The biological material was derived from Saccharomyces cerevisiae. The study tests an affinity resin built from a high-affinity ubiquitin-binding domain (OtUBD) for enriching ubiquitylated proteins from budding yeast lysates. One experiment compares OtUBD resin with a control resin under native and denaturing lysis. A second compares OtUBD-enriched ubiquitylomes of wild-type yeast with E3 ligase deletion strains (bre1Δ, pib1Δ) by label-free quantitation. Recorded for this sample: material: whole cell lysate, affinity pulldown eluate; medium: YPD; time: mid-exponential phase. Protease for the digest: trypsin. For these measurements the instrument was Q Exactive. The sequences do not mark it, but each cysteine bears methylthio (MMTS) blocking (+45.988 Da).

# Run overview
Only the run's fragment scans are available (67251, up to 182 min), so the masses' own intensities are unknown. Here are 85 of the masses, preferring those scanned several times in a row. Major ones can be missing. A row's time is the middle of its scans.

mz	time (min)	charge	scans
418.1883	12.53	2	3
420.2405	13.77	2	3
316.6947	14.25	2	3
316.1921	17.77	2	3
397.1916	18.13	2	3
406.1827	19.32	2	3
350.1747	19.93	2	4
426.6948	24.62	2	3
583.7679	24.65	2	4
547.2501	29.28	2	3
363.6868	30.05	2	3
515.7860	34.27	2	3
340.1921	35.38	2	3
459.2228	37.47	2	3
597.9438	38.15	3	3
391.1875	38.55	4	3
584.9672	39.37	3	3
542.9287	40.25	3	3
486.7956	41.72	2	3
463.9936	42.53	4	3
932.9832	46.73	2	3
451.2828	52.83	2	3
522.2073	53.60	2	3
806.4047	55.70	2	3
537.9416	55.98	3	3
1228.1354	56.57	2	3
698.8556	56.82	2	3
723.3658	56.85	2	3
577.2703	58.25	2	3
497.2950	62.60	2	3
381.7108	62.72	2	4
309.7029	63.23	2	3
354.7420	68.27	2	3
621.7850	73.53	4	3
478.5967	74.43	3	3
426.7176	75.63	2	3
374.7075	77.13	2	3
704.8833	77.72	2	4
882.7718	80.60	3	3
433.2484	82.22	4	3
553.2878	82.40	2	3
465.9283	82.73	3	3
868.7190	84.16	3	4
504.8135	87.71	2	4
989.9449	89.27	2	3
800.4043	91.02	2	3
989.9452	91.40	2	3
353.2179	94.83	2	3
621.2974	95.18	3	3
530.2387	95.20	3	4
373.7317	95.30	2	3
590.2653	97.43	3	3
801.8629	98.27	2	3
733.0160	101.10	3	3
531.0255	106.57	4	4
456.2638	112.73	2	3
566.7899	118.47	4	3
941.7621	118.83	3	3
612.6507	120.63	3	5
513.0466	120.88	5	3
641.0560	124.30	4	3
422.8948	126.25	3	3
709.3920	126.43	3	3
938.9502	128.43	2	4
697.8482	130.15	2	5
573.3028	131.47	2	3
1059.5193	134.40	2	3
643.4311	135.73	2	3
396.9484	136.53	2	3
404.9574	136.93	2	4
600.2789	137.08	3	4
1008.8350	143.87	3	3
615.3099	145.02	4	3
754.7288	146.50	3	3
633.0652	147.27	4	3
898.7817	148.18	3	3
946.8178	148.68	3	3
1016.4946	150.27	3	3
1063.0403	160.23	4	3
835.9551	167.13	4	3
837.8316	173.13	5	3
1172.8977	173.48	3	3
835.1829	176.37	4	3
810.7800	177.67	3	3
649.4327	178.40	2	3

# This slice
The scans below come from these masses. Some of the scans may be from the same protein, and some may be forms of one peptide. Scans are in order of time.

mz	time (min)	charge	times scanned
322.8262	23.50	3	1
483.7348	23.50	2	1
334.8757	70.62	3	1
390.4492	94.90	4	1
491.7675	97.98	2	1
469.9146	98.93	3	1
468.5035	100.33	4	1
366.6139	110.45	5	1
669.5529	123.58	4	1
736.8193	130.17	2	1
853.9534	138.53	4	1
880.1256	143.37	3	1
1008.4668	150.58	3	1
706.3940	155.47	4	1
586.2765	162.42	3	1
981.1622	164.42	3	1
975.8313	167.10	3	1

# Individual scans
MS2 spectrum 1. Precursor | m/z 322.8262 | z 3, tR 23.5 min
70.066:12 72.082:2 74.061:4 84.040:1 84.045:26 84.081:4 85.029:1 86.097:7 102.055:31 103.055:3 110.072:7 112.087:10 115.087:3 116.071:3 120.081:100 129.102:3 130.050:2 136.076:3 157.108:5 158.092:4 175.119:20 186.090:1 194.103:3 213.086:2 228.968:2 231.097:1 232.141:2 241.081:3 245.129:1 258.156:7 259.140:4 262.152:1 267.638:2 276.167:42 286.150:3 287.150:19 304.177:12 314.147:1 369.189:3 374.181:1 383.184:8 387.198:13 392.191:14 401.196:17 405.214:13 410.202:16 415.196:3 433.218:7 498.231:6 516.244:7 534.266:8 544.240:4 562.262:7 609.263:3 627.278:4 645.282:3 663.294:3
Fragment matches: 74.061 -> imm. T, 84.045 -> imm. E-H2O, 102.055 -> imm. E, 112.087 -> imm. R-NH3, 120.081 -> imm. F, 157.108 -> y1-H2O, 158.092 -> y1-NH3, 175.119 -> y1, 194.103 -> y3-H2O++, 213.086 -> internal ET-H2O, 231.097 -> internal ET, 258.156 -> y2-H2O, 259.140 -> y2-NH3, 276.167 -> y2, 286.150 -> internal RE, 287.150 -> b2-NH3, 304.177 -> b2, 387.198 -> y3-H2O, 401.196 -> y6-H2O++, 405.214 -> y3, 410.202 -> y6++, 415.196 -> internal REE, 433.218 -> b3, 516.244 -> y4-H2O, 534.266 -> a4, 544.240 -> internal REEE, 562.262 -> b4, 645.282 -> y5-H2O, 663.294 -> y5
Top candidate: FREEETR
Estimated confidence: 0.99
Protein: Pentafunctional AROM polypeptide (ARO1, P08566)

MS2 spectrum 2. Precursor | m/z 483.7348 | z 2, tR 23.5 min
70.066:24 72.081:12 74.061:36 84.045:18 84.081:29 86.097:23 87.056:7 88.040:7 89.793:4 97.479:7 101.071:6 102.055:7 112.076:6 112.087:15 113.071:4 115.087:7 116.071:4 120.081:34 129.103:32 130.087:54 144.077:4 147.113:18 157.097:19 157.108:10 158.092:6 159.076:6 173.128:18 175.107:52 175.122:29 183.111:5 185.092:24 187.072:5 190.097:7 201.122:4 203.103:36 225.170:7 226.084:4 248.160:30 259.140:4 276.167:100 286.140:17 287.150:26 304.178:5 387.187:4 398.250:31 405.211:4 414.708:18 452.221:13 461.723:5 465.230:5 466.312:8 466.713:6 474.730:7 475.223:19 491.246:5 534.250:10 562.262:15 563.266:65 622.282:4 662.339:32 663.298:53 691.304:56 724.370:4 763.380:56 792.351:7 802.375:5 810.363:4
The same neutral mass as scan 1, in a different charge state and at about the same time. The peaks in common include that scan's b2, b4, y1, y2, y3 and y5.
Fragment matches: 74.061 -> imm. T, 84.045 -> imm. E-H2O, 102.055 -> imm. E, 112.087 -> imm. R-NH3, 120.081 -> imm. F, 157.108 -> y1-H2O, 158.092 -> y1-NH3, 175.122 -> y1, 259.140 -> y2-NH3, 276.167 -> y2, 287.150 -> b2-NH3, 304.178 -> b2, 405.211 -> y3, 474.730 -> precursor-H2O++, 475.223 -> precursor-NH3++, 534.250 -> y4, 562.262 -> b4, 663.298 -> y5, 691.304 -> b5, 792.351 -> b6, 802.375 -> y6-NH3
Top candidate: FREEETR
Estimated confidence: 0.99
Protein: Pentafunctional AROM polypeptide (ARO1, P08566)

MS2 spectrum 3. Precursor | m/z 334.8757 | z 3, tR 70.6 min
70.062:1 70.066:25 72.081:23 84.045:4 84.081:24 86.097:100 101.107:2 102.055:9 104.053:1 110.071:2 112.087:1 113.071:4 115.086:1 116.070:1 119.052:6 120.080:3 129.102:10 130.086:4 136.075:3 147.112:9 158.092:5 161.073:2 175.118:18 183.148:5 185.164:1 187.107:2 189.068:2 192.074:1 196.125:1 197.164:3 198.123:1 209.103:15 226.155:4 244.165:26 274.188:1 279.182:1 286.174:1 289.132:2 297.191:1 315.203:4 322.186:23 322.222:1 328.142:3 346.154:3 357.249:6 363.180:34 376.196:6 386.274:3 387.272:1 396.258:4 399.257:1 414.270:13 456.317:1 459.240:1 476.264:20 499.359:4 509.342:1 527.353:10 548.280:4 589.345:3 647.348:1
Fragment matches: 72.081 -> imm. V, 84.081 -> imm. K-NH3, 86.097 -> imm. L/I, 101.107 -> a1, 104.053 -> imm. M, 112.087 -> imm. R-NH3, 158.092 -> y1-NH3, 161.073 -> internal GM-CO, 175.118 -> y1, 187.107 -> internal SV, 189.068 -> internal GM, 198.123 -> b2-H2O, 286.174 -> internal SVV, 289.132 -> y2-NH3, 297.191 -> b3-H2O, 315.203 -> b3, 346.154 -> y3-NH3, 363.180 -> y3, 386.274 -> a4, 396.258 -> b4-H2O, 399.257 -> internal SVVI, 414.270 -> b4, 459.240 -> y4-NH3, 476.264 -> y4, 499.359 -> a5, 509.342 -> b5-H2O, 527.353 -> b5, 589.345 -> y5
Top candidate: KSVVIIGMR
Estimated confidence: 0.99
Protein: Pentafunctional AROM polypeptide (ARO1, P08566)
Probably co-isolated: AHIPEVLPK (3+), giving 147.112 -> y1, 209.103 -> b2, 244.165 -> y2, 322.186 -> b3, 357.249 -> y3, 456.317 -> y4, 548.280 -> b5, 647.348 -> b6

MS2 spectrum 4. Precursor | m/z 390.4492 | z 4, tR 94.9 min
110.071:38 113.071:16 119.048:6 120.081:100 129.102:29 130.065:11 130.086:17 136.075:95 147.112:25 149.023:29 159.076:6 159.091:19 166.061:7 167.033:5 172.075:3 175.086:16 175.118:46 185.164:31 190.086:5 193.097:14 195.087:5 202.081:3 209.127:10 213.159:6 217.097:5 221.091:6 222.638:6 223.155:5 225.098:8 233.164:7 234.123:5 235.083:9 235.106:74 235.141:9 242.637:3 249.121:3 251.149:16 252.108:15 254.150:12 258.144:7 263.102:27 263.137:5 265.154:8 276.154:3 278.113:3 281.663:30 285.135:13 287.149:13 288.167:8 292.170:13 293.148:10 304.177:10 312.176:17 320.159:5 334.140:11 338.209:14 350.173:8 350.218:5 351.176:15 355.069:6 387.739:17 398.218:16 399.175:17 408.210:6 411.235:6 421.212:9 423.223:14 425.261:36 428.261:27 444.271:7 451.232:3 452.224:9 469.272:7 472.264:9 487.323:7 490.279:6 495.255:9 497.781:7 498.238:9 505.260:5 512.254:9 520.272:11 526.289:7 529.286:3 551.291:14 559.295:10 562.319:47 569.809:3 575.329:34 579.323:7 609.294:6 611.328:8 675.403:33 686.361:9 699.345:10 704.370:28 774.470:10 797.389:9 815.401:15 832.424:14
Fragment matches: 110.071 -> imm. H, 120.081 -> imm. F, 136.075 -> imm. Y, 159.076 -> internal AS, 175.118 -> y1, 185.164 -> internal VL-CO, 193.097 -> internal GY-CO, 202.081 -> internal SGG, 213.159 -> internal VL, 221.091 -> internal GY, 223.155 -> internal LH-CO, 235.106 -> a2, 251.149 -> internal LH, 263.102 -> b2, 263.137 -> internal YV, 278.113 -> internal GGY, 281.663 -> y4++, 312.176 -> y2, 320.159 -> internal GYV, 334.140 -> b3, 338.209 -> y5++, 350.218 -> internal VLH, 387.739 -> y6++, 425.261 -> y3, 469.272 -> y7++, 497.781 -> y8++, 526.289 -> y9++, 562.319 -> y4, 569.809 -> y10++, 675.403 -> y5, 774.470 -> y6
Top candidate: DFASSGGYVLHLHR
Estimated confidence: 0.99
Protein: Pentafunctional AROM polypeptide (ARO1, P08566)

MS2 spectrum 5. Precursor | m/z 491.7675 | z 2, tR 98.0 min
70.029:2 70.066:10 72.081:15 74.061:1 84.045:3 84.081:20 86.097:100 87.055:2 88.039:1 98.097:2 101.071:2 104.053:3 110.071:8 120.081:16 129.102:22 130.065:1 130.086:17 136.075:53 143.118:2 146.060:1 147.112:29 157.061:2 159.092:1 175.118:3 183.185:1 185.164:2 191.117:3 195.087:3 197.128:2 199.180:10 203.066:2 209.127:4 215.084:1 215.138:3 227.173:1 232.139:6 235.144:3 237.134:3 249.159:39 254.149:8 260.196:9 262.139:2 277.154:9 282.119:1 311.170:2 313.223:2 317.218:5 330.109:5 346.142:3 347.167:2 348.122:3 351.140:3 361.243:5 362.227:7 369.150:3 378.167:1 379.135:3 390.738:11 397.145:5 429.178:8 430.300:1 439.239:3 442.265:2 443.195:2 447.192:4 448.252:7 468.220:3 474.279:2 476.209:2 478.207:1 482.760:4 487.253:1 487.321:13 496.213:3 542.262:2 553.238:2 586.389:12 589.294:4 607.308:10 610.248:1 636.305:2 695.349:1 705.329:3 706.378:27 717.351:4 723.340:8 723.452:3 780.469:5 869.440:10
Fragment matches: 72.081 -> imm. V, 74.061 -> imm. T, 84.081 -> imm. K-NH3, 86.097 -> imm. L/I, 88.039 -> imm. D, 104.053 -> imm. M, 129.102 -> y1-H2O, 130.086 -> y1-NH3, 136.075 -> imm. Y, 147.112 -> y1, 197.128 -> internal TI-H2O, 215.138 -> internal TI, 249.159 -> a2, 260.196 -> y2, 277.154 -> b2, 330.109 -> internal DMT-H2O, 346.142 -> internal VDM, 348.122 -> internal DMT, 361.243 -> y3, 378.167 -> internal YVD, 447.192 -> internal VDMT, 482.760 -> precursor-H2O++, 589.294 -> y5-H2O, 607.308 -> y5, 705.329 -> b6-H2O, 706.378 -> y6, 723.340 -> b6, 869.440 -> y7
Top candidate: LYVDMTIK
Estimated confidence: 0.99
Protein: Pentafunctional AROM polypeptide (ARO1, P08566)

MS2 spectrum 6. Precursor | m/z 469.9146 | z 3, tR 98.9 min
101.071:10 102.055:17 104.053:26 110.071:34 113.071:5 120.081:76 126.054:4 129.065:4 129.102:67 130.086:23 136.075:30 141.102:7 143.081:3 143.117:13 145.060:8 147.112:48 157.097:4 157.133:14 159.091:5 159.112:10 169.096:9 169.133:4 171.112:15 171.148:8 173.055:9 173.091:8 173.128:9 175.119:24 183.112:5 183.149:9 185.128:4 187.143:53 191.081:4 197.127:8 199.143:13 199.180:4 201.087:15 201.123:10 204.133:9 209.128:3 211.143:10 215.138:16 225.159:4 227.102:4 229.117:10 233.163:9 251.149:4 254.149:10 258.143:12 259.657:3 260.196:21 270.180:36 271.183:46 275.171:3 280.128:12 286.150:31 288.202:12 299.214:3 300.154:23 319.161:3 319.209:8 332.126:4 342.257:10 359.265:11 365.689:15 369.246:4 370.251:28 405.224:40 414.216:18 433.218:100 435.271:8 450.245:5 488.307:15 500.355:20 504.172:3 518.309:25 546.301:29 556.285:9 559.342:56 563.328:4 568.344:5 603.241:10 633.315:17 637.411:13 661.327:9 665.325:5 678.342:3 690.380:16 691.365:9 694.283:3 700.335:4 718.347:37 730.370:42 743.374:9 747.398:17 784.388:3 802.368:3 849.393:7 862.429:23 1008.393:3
Fragment matches: 102.055 -> imm. E, 104.053 -> imm. M, 120.081 -> imm. F, 129.102 -> y1-H2O, 130.086 -> y1-NH3, 145.060 -> internal N(deam)G-CO, 147.112 -> y1, 173.055 -> internal N(deam)G, 173.091 -> internal AE-CO, 201.087 -> internal AE, 201.123 -> internal IN(deam)-CO, 229.117 -> internal IN(deam), 260.196 -> y2, 286.150 -> b2, 300.154 -> internal AEV, 332.126 -> internal MAE, 359.265 -> y3, 365.689 -> y7-NH3++, 405.224 -> a3, 433.218 -> b3, 488.307 -> y4, 518.309 -> a4, 546.301 -> b4, 559.342 -> y5, 661.327 -> b5, 690.380 -> y6, 700.335 -> b6-H2O, 718.347 -> b6, 730.370 -> y7-NH3, 747.398 -> y7, 849.393 -> b7, 862.429 -> y8
Top candidate: REFIN(deam)GMAEVIK
Estimated confidence: 0.99
Protein: Pentafunctional AROM polypeptide (ARO1, P08566)

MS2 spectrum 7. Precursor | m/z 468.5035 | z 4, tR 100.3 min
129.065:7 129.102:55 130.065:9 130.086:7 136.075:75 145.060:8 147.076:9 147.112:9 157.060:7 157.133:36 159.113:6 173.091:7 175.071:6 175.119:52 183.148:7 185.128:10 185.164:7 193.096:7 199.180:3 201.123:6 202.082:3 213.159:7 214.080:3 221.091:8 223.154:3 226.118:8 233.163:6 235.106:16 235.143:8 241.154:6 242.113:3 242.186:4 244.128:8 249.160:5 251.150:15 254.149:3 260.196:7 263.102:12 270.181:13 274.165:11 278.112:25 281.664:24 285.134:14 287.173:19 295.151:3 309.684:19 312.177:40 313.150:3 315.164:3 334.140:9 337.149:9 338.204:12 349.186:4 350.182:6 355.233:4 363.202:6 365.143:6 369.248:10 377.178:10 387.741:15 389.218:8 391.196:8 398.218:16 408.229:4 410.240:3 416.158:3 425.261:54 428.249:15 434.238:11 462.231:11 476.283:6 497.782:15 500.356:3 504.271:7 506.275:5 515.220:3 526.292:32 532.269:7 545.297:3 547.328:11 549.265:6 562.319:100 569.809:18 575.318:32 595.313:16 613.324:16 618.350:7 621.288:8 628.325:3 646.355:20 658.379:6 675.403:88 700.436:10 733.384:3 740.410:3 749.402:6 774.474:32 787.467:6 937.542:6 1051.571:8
Compared with scan 4, the neutral mass is about 312.22 Da heavier. Shared peaks include that scan's y4++, y5, y5++, y6, y6++, y8++, y9++ and y10++. Shifted by that mass: scan 4's b2 to 575.318 (b5 here), b3 to 646.355 (b6 here).
Fragment matches: 136.075 -> imm. Y, 145.060 -> internal SG, 147.076 -> internal SS-CO, 157.060 -> internal SS-H2O, 157.133 -> a2, 175.071 -> internal SS, 175.119 -> y1, 185.128 -> b2, 185.164 -> internal VL-CO, 193.096 -> internal GY-CO, 202.082 -> internal SGG, 213.159 -> internal VL, 221.091 -> internal GY, 223.154 -> internal LH-CO, 235.106 -> internal DF-CO, 242.186 -> internal LK, 244.128 -> internal KD, 251.150 -> internal LH, 263.102 -> internal DF, 278.112 -> internal GGY, 281.664 -> y4++, 295.151 -> y2-NH3, 312.177 -> y2, 315.164 -> b6-NH3++, 334.140 -> internal DFA, 338.204 -> y5++, 365.143 -> internal SGGY, 377.178 -> internal GGYV, 387.741 -> y6++, 391.196 -> internal KDF, 410.240 -> b4-H2O, 425.261 -> y3, 428.249 -> b4, 462.231 -> internal KDFA, 497.782 -> y8++, 526.292 -> y9++, 545.297 -> y4-NH3, 549.265 -> b11++, 562.319 -> y4, 569.809 -> y10++, 575.318 -> b5, 613.324 -> y11++, 646.355 -> b6, 658.379 -> y5-NH3, 675.403 -> y5, 733.384 -> b7, 774.474 -> y6, 937.542 -> y7, 1051.571 -> y9
Top candidate: ALKDFASSGGYVLHLHR
Estimated confidence: 0.99
Protein: Pentafunctional AROM polypeptide (ARO1, P08566)

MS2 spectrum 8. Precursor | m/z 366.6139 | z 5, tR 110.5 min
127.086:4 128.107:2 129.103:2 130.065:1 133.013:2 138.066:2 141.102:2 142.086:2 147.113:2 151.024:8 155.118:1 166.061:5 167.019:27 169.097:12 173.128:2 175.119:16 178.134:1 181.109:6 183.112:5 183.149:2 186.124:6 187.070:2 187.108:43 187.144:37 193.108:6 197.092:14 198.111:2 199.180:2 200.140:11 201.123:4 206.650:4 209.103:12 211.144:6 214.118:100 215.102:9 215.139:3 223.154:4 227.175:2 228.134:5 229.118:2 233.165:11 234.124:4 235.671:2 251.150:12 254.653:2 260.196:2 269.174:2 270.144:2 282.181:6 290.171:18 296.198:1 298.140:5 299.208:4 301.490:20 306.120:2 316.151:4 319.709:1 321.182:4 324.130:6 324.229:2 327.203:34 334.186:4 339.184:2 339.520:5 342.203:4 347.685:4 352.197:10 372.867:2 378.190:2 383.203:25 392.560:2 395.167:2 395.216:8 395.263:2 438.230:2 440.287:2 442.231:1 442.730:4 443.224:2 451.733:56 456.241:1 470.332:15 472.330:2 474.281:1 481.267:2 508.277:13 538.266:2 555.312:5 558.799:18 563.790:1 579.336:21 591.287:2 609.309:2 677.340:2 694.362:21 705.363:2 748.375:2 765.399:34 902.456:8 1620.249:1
Fragment matches: none made
Top candidate: no confident match

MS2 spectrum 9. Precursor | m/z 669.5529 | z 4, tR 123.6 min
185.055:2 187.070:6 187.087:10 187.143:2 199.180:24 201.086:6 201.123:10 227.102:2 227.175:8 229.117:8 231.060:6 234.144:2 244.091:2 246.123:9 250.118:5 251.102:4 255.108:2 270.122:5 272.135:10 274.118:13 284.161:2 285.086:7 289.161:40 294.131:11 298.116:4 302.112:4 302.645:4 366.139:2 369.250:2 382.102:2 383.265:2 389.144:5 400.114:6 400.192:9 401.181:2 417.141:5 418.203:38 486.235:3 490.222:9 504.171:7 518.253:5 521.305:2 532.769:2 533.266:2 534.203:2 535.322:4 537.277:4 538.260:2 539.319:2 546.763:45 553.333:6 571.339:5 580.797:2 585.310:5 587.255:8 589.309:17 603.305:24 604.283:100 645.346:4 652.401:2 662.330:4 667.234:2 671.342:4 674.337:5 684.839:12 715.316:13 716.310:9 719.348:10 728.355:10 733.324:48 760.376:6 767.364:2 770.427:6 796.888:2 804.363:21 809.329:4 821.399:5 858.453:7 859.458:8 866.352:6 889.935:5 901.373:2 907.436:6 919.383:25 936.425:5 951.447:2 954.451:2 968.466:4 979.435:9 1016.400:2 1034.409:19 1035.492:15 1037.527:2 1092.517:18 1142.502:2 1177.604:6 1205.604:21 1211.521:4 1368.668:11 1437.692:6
Fragment matches: 187.070 -> internal DA, 199.180 -> a2, 201.086 -> internal AE, 227.175 -> b2, 231.060 -> internal DD, 244.091 -> internal EN, 246.123 -> internal SW-CO, 251.102 -> internal YS, 272.135 -> y2-NH3, 274.118 -> internal SW, 289.161 -> y2, 294.131 -> y4-NH3++, 302.112 -> internal WD, 302.645 -> y4++, 389.144 -> internal SWD, 400.192 -> y3-H2O, 401.181 -> y3-NH3, 417.141 -> internal WDD, 418.203 -> y3, 504.171 -> internal SWDD, 518.253 -> b9++, 546.763 -> b10++, 587.255 -> y4-NH3, 603.305 -> b11++, 604.283 -> y4, 645.346 -> b6, 684.839 -> b12++, 715.316 -> y5-H2O, 719.348 -> b13-H2O++, 728.355 -> b13++, 733.324 -> y5, 760.376 -> b7, 804.363 -> y6, 821.399 -> b14++, 901.373 -> y7-H2O, 907.436 -> b8, 919.383 -> y7, 936.425 -> b16++, 1016.400 -> y8-H2O, 1034.409 -> y8, 1035.492 -> b9, 1092.517 -> b10, 1177.604 -> a11, 1205.604 -> b11, 1368.668 -> b12, 1437.692 -> b13-H2O
Top candidate: IIGSHHDFQGLYSWDDAEWENR
Estimated confidence: 0.99
Protein: Pentafunctional AROM polypeptide (ARO1, P08566)

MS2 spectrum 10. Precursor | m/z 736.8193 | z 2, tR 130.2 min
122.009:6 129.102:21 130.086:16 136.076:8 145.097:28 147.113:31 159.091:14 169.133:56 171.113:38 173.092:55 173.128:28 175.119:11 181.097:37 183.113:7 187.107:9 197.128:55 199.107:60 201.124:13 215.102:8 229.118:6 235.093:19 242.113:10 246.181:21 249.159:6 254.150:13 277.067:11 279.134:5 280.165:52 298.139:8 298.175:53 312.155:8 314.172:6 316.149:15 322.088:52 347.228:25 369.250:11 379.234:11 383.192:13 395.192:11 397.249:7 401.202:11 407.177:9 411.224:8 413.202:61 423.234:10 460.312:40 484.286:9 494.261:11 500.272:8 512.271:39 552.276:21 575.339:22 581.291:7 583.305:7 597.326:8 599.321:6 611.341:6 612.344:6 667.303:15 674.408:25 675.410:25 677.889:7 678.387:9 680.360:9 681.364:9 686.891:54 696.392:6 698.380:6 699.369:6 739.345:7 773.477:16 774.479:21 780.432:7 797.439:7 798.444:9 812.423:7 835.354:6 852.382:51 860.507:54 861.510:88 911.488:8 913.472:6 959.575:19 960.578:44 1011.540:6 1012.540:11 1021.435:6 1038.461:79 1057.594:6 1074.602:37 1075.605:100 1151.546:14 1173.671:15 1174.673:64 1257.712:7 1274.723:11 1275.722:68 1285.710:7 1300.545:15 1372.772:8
Fragment matches: 145.097 -> a2, 159.091 -> imm. W, 173.092 -> b2, 175.119 -> y1, 322.088 -> b3, 423.234 -> y3, 552.276 -> y4, 667.303 -> y5, 835.354 -> y7-NH3, 852.382 -> y7, 1021.435 -> y8-NH3, 1038.461 -> y8, 1151.546 -> y9, 1300.545 -> y10
Top candidate: TACIWNADEFTR
Estimated confidence: 0.99
Protein: Pentafunctional AROM polypeptide (ARO1, P08566)

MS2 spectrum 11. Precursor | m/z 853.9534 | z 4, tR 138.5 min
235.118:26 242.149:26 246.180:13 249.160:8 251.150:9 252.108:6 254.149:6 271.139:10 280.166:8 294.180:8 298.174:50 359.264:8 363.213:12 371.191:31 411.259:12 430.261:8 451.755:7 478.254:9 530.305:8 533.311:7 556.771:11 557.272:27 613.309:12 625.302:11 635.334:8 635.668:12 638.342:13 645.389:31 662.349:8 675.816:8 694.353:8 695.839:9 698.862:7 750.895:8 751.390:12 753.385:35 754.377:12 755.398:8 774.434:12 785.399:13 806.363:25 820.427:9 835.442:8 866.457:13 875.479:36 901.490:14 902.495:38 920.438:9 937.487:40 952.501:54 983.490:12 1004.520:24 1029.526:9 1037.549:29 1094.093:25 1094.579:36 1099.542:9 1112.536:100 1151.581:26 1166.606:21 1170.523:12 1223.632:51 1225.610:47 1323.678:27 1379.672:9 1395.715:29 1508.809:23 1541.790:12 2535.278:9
Fragment matches: 235.118 -> internal PH, 242.149 -> internal QL, 246.180 -> y2, 251.150 -> internal LH, 252.108 -> internal HN, 280.166 -> b3-H2O, 298.174 -> b3, 359.264 -> y3, 363.213 -> internal PHK, 411.259 -> b4, 530.305 -> b5-H2O, 556.771 -> b10++, 557.272 -> b10++ 13C, 613.309 -> b11++, 635.334 -> y16+++, 635.668 -> y16+++ 13C, 645.389 -> y6, 774.434 -> y7, 820.427 -> b8, 835.442 -> y14++, 875.479 -> y8, 952.501 -> y16++, 983.490 -> b9, 1004.520 -> y9, 1037.549 -> y18++, 1094.093 -> y19++, 1112.536 -> b10, 1151.581 -> y10, 1225.610 -> b11, 1395.715 -> b13, 1508.809 -> b14, 1541.790 -> y13
Top candidate: SPILHNTGYEILGLPHKFDKFETESAQLVK picked at isotope +1
Estimated confidence: 0.99
Protein: Pentafunctional AROM polypeptide (ARO1, P08566)

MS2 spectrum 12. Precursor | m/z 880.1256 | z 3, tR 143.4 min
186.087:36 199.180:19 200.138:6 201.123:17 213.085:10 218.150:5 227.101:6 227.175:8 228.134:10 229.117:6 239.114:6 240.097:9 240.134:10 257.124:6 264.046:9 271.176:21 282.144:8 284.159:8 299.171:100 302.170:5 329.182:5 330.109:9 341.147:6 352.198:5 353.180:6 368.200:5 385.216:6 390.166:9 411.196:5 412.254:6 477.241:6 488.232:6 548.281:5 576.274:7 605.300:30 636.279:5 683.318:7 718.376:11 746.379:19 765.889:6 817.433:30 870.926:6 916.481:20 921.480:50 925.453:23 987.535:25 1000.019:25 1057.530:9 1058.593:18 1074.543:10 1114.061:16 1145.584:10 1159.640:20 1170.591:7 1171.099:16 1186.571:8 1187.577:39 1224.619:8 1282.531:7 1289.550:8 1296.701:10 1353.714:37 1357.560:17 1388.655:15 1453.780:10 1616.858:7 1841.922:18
Fragment matches: 186.087 -> b2, 199.180 -> internal LI-CO, 200.138 -> internal IN-CO, 227.101 -> internal PE, 227.175 -> internal LI, 228.134 -> internal IN, 239.114 -> internal HT, 271.176 -> a3, 282.144 -> b3-NH3, 299.171 -> b3, 390.166 -> internal PEY, 412.254 -> b4, 477.241 -> y5, 548.281 -> y6, 605.300 -> y7, 683.318 -> internal PEYVGH, 718.376 -> y8, 921.480 -> y19++, 1058.593 -> y12, 1114.061 -> y23++, 1159.640 -> y13, 1170.591 -> y24++, 1171.099 -> y24++ 13C, 1186.571 -> b11, 1296.701 -> y14, 1353.714 -> y15
Top candidate: NALINN(deam)GVPEYVGHTAGLVIGAGGTSR
Estimated confidence: 0.75
Lower-ranked matches: NALIN(deam)NGVPEYVGHTAGLVIGAGGTSR, 0.15
Localization is not certain.
Protein: Pentafunctional AROM polypeptide (ARO1, P08566)

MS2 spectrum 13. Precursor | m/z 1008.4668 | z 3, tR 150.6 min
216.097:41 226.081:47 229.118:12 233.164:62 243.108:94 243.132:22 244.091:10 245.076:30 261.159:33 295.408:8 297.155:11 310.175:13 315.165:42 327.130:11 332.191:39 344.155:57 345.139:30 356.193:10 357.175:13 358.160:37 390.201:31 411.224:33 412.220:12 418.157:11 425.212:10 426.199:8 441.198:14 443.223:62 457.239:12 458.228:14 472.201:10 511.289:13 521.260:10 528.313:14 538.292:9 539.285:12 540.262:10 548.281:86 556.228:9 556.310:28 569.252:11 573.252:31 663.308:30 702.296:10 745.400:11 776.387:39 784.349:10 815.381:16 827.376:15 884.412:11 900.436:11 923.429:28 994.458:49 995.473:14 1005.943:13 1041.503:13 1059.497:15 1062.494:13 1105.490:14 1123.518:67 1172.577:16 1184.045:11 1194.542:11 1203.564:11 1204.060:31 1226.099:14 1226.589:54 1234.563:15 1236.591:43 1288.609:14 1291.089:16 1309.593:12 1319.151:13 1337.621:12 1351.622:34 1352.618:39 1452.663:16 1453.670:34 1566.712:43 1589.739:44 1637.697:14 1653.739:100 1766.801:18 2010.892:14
Fragment matches: 216.097 -> internal TN, 226.081 -> internal NE-H2O, 229.118 -> internal ID, 243.108 -> internal NQ, 243.132 -> internal EI, 244.091 -> internal NE, 245.076 -> internal DE, 297.155 -> b3-H2O, 310.175 -> y2, 315.165 -> b3, 327.130 -> internal TNE-H2O, 344.155 -> internal TNQ, 345.139 -> internal TNE, 356.193 -> internal NQL, 357.175 -> internal NEI, 358.160 -> internal EID, 411.224 -> y3, 418.157 -> internal SNTD, 425.212 -> b4-H2O, 426.199 -> b4-NH3, 443.223 -> b4, 457.239 -> internal TNQL, 472.201 -> internal NEID, 528.313 -> a5, 538.292 -> b5-H2O, 539.285 -> b5-NH3, 548.281 -> y4, 556.310 -> b5, 663.308 -> y5, 776.387 -> y6, 827.376 -> y14++, 900.436 -> b8, 923.429 -> y7, 994.458 -> y8, 1005.943 -> y17++, 1062.494 -> y18++, 1105.490 -> y9-H2O, 1123.518 -> y9, 1184.045 -> y20++, 1234.563 -> y21++, 1236.591 -> y10, 1291.089 -> y22++, 1351.622 -> y11, 1352.618 -> y11 13C, 1452.663 -> y12, 1453.670 -> y25-H2O++, 1566.712 -> y13, 1589.739 -> y14-CH4SO, 1653.739 -> y14, 1766.801 -> y15, 2010.892 -> y17
Top candidate: VTNQLTNEIDEISNTDIEAM(ox)LDHTYK
Estimated confidence: 0.90
Protein: Pentafunctional AROM polypeptide (ARO1, P08566)

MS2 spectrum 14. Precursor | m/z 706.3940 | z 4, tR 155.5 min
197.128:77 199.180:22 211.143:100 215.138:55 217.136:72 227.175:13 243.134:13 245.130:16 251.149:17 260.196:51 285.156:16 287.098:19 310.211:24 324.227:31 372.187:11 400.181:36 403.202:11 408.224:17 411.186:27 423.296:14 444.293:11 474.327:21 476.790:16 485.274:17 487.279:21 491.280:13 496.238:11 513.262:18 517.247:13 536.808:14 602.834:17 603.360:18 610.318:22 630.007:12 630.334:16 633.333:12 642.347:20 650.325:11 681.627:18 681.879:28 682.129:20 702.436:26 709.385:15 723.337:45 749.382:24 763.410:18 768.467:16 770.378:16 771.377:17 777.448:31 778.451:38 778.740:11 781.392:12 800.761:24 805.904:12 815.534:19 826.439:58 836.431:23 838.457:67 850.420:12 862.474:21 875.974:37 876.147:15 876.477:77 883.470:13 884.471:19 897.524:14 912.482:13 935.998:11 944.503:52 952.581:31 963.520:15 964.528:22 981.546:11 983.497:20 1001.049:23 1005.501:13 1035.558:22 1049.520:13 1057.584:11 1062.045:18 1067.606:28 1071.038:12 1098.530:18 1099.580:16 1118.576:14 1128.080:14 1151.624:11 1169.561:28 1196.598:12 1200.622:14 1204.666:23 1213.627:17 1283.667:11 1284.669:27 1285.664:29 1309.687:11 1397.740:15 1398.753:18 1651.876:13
Fragment matches: 197.128 -> b2, 260.196 -> y2, 285.156 -> internal LGN, 287.098 -> internal GND, 310.211 -> b3, 324.227 -> internal PIL, 400.181 -> internal LGND, 423.296 -> b4, 474.327 -> y4, 476.790 -> y8++, 536.808 -> b10++, 602.834 -> y10++, 610.318 -> internal PILGND, 630.007 -> y16+++, 681.627 -> y24++++, 681.879 -> y24++++ 13C, 682.129 -> y24++++ 13C2, 702.436 -> y6, 709.385 -> b7, 800.761 -> y21+++, 826.439 -> y14++, 838.457 -> y22+++, 875.974 -> y15++, 876.147 -> y23+++, 935.998 -> b17++, 944.503 -> y16++, 952.581 -> y8, 1001.049 -> y17++, 1057.584 -> y18++, 1067.606 -> y9, 1200.622 -> y21++, 1204.666 -> y10, 1651.876 -> y14
Top candidate: VPILGNDIIHVGYNIHDHLVETIIK
Estimated confidence: 0.99
Protein: Pentafunctional AROM polypeptide (ARO1, P08566)
Probably co-isolated: EIADFIWEFNK (2+), giving 243.134 -> b2, 408.224 -> y3, 836.431 -> y6, 983.497 -> y7, 1169.561 -> y9

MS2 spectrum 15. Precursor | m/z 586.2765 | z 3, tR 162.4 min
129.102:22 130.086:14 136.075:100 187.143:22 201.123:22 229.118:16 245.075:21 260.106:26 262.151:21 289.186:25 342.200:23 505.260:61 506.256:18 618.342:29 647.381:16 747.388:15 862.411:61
Fragment matches: 129.102 -> y1-H2O, 130.086 -> y1-NH3, 136.075 -> imm. Y, 201.123 -> a2, 229.118 -> b2, 245.075 -> internal DE, 260.106 -> internal MQ, 289.186 -> y3, 342.200 -> b3, 505.260 -> y5, 618.342 -> y6, 747.388 -> y7, 862.411 -> y8
Top candidate: LDIMQYMDELTDAAK
Estimated confidence: 0.99
Protein: Pentafunctional AROM polypeptide (ARO1, P08566)

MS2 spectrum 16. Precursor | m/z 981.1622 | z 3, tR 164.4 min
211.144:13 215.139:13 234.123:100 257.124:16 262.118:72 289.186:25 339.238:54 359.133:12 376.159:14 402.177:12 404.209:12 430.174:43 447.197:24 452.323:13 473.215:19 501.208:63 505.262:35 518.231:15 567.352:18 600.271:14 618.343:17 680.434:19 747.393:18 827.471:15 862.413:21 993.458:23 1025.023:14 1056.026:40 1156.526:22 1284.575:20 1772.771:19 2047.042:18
Against scan 15, the neutral mass is about 1184.66 Da heavier. Recurring here: scan 15's y3, y5, y6, y7 and y8.
Fragment matches: 211.144 -> internal IP, 215.139 -> internal TI, 234.123 -> a2, 257.124 -> internal GGAA, 262.118 -> b2, 289.186 -> y3, 339.238 -> internal PLK, 359.133 -> b4-NH3, 376.159 -> b4, 404.209 -> y4, 430.174 -> b5-NH3, 447.197 -> b5, 452.323 -> internal IPLK, 501.208 -> b6-NH3, 505.262 -> y5, 518.231 -> b6, 567.352 -> internal PLKLD, 600.271 -> b7-NH3, 618.343 -> y6, 680.434 -> internal PLKLDI, 747.393 -> y7, 862.413 -> y8, 993.458 -> y9, 1056.026 -> y18++, 1156.526 -> y10, 1284.575 -> y11, 2047.042 -> y18-CH4SO
Top candidate: NFGGAAVTIPLKLDIM(ox)QYMDELTDAAK
Estimated confidence: 0.99
Protein: Pentafunctional AROM polypeptide (ARO1, P08566)

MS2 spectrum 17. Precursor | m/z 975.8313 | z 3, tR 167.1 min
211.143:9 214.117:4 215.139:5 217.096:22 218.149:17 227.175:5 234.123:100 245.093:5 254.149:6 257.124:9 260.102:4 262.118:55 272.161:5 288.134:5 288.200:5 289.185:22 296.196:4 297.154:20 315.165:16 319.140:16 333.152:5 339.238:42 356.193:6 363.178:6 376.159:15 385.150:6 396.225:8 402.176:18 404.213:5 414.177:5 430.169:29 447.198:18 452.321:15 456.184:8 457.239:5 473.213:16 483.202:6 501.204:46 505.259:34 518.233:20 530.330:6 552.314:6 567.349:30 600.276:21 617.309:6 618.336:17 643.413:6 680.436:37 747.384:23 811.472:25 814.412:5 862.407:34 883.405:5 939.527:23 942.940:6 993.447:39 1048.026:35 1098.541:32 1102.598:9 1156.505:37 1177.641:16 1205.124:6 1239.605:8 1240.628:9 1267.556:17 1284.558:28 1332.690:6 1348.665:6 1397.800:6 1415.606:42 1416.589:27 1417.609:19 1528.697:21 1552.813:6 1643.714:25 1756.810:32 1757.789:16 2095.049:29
Compared with scan 16, the neutral mass is about 15.99 Da lighter. Recurring here: that scan's y4, y5, y6, y7, y8, y9, y10 and y11. Shifted by that mass, divided by the ion's charge: that scan's y18++ to 1048.026.
Fragment matches: 211.143 -> internal IP, 215.139 -> internal TI, 218.149 -> y2, 234.123 -> a2, 245.093 -> b2-NH3, 257.124 -> internal GGAA, 262.118 -> b2, 272.161 -> y3-NH3, 289.185 -> y3, 319.140 -> b3, 333.152 -> internal FGGA, 339.238 -> internal PLK, 376.159 -> b4, 404.213 -> y4, 430.169 -> b5-NH3, 447.198 -> b5, 452.321 -> internal IPLK, 501.204 -> b6-NH3, 505.259 -> y5, 518.233 -> b6, 567.349 -> internal PLKLD, 600.276 -> b7-NH3, 617.309 -> b7, 618.336 -> y6, 747.384 -> y7, 814.412 -> b9-NH3, 862.407 -> y8, 942.940 -> y16++, 993.447 -> y9, 1048.026 -> y18++, 1156.505 -> y10, 1267.556 -> y11-NH3, 1284.558 -> y11, 1332.690 -> y25++, 1397.800 -> b14, 1415.606 -> y12, 1528.697 -> y13, 1643.714 -> y14, 1756.810 -> y15, 2095.049 -> y18
Top candidate: NFGGAAVTIPLKLDIMQYMDELTDAAK
Estimated confidence: 0.98
Protein: Pentafunctional AROM polypeptide (ARO1, P08566)

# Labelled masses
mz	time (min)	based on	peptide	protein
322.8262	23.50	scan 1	FREEETR	ARO1
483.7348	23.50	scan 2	FREEETR	ARO1
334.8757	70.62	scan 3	KSVVIIGMR	ARO1
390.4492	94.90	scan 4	DFASSGGYVLHLHR	ARO1
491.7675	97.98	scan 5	LYVDMTIK	ARO1
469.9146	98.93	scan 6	REFIN(deam)GMAEVIK	ARO1
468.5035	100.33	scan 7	ALKDFASSGGYVLHLHR	ARO1
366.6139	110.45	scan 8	not assigned	-
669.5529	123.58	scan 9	IIGSHHDFQGLYSWDDAEWENR	ARO1
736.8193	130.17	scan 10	TACIWNADEFTR	ARO1
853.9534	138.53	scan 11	SPILHNTGYEILGLPHKFDKFETESAQLVK picked at isotope +1	ARO1
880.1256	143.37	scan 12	NALINN(deam)GVPEYVGHTAGLVIGAGGTSR (site uncertain)	ARO1
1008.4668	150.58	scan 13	VTNQLTNEIDEISNTDIEAM(ox)LDHTYK	ARO1
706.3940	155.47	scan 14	VPILGNDIIHVGYNIHDHLVETIIK	ARO1
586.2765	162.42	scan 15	LDIMQYMDELTDAAK	ARO1
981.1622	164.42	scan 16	NFGGAAVTIPLKLDIM(ox)QYMDELTDAAK	ARO1
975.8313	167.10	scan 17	NFGGAAVTIPLKLDIMQYMDELTDAAK	ARO1

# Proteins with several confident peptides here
- Scans 1, 2, 3, 4, 5, 6, 7, 9, 10, 11, 12, 13, 14, 15, 16 and 17: 14 peptides of Pentafunctional AROM polypeptide (ARO1, P08566). These scans cover residues 7-31, 181-204, 224-249, 611-618, 889-897, 944-950, 981-997, 1193-1214, 1321-1350, 1359-1385 and 1413-1439 of its 1588 residues.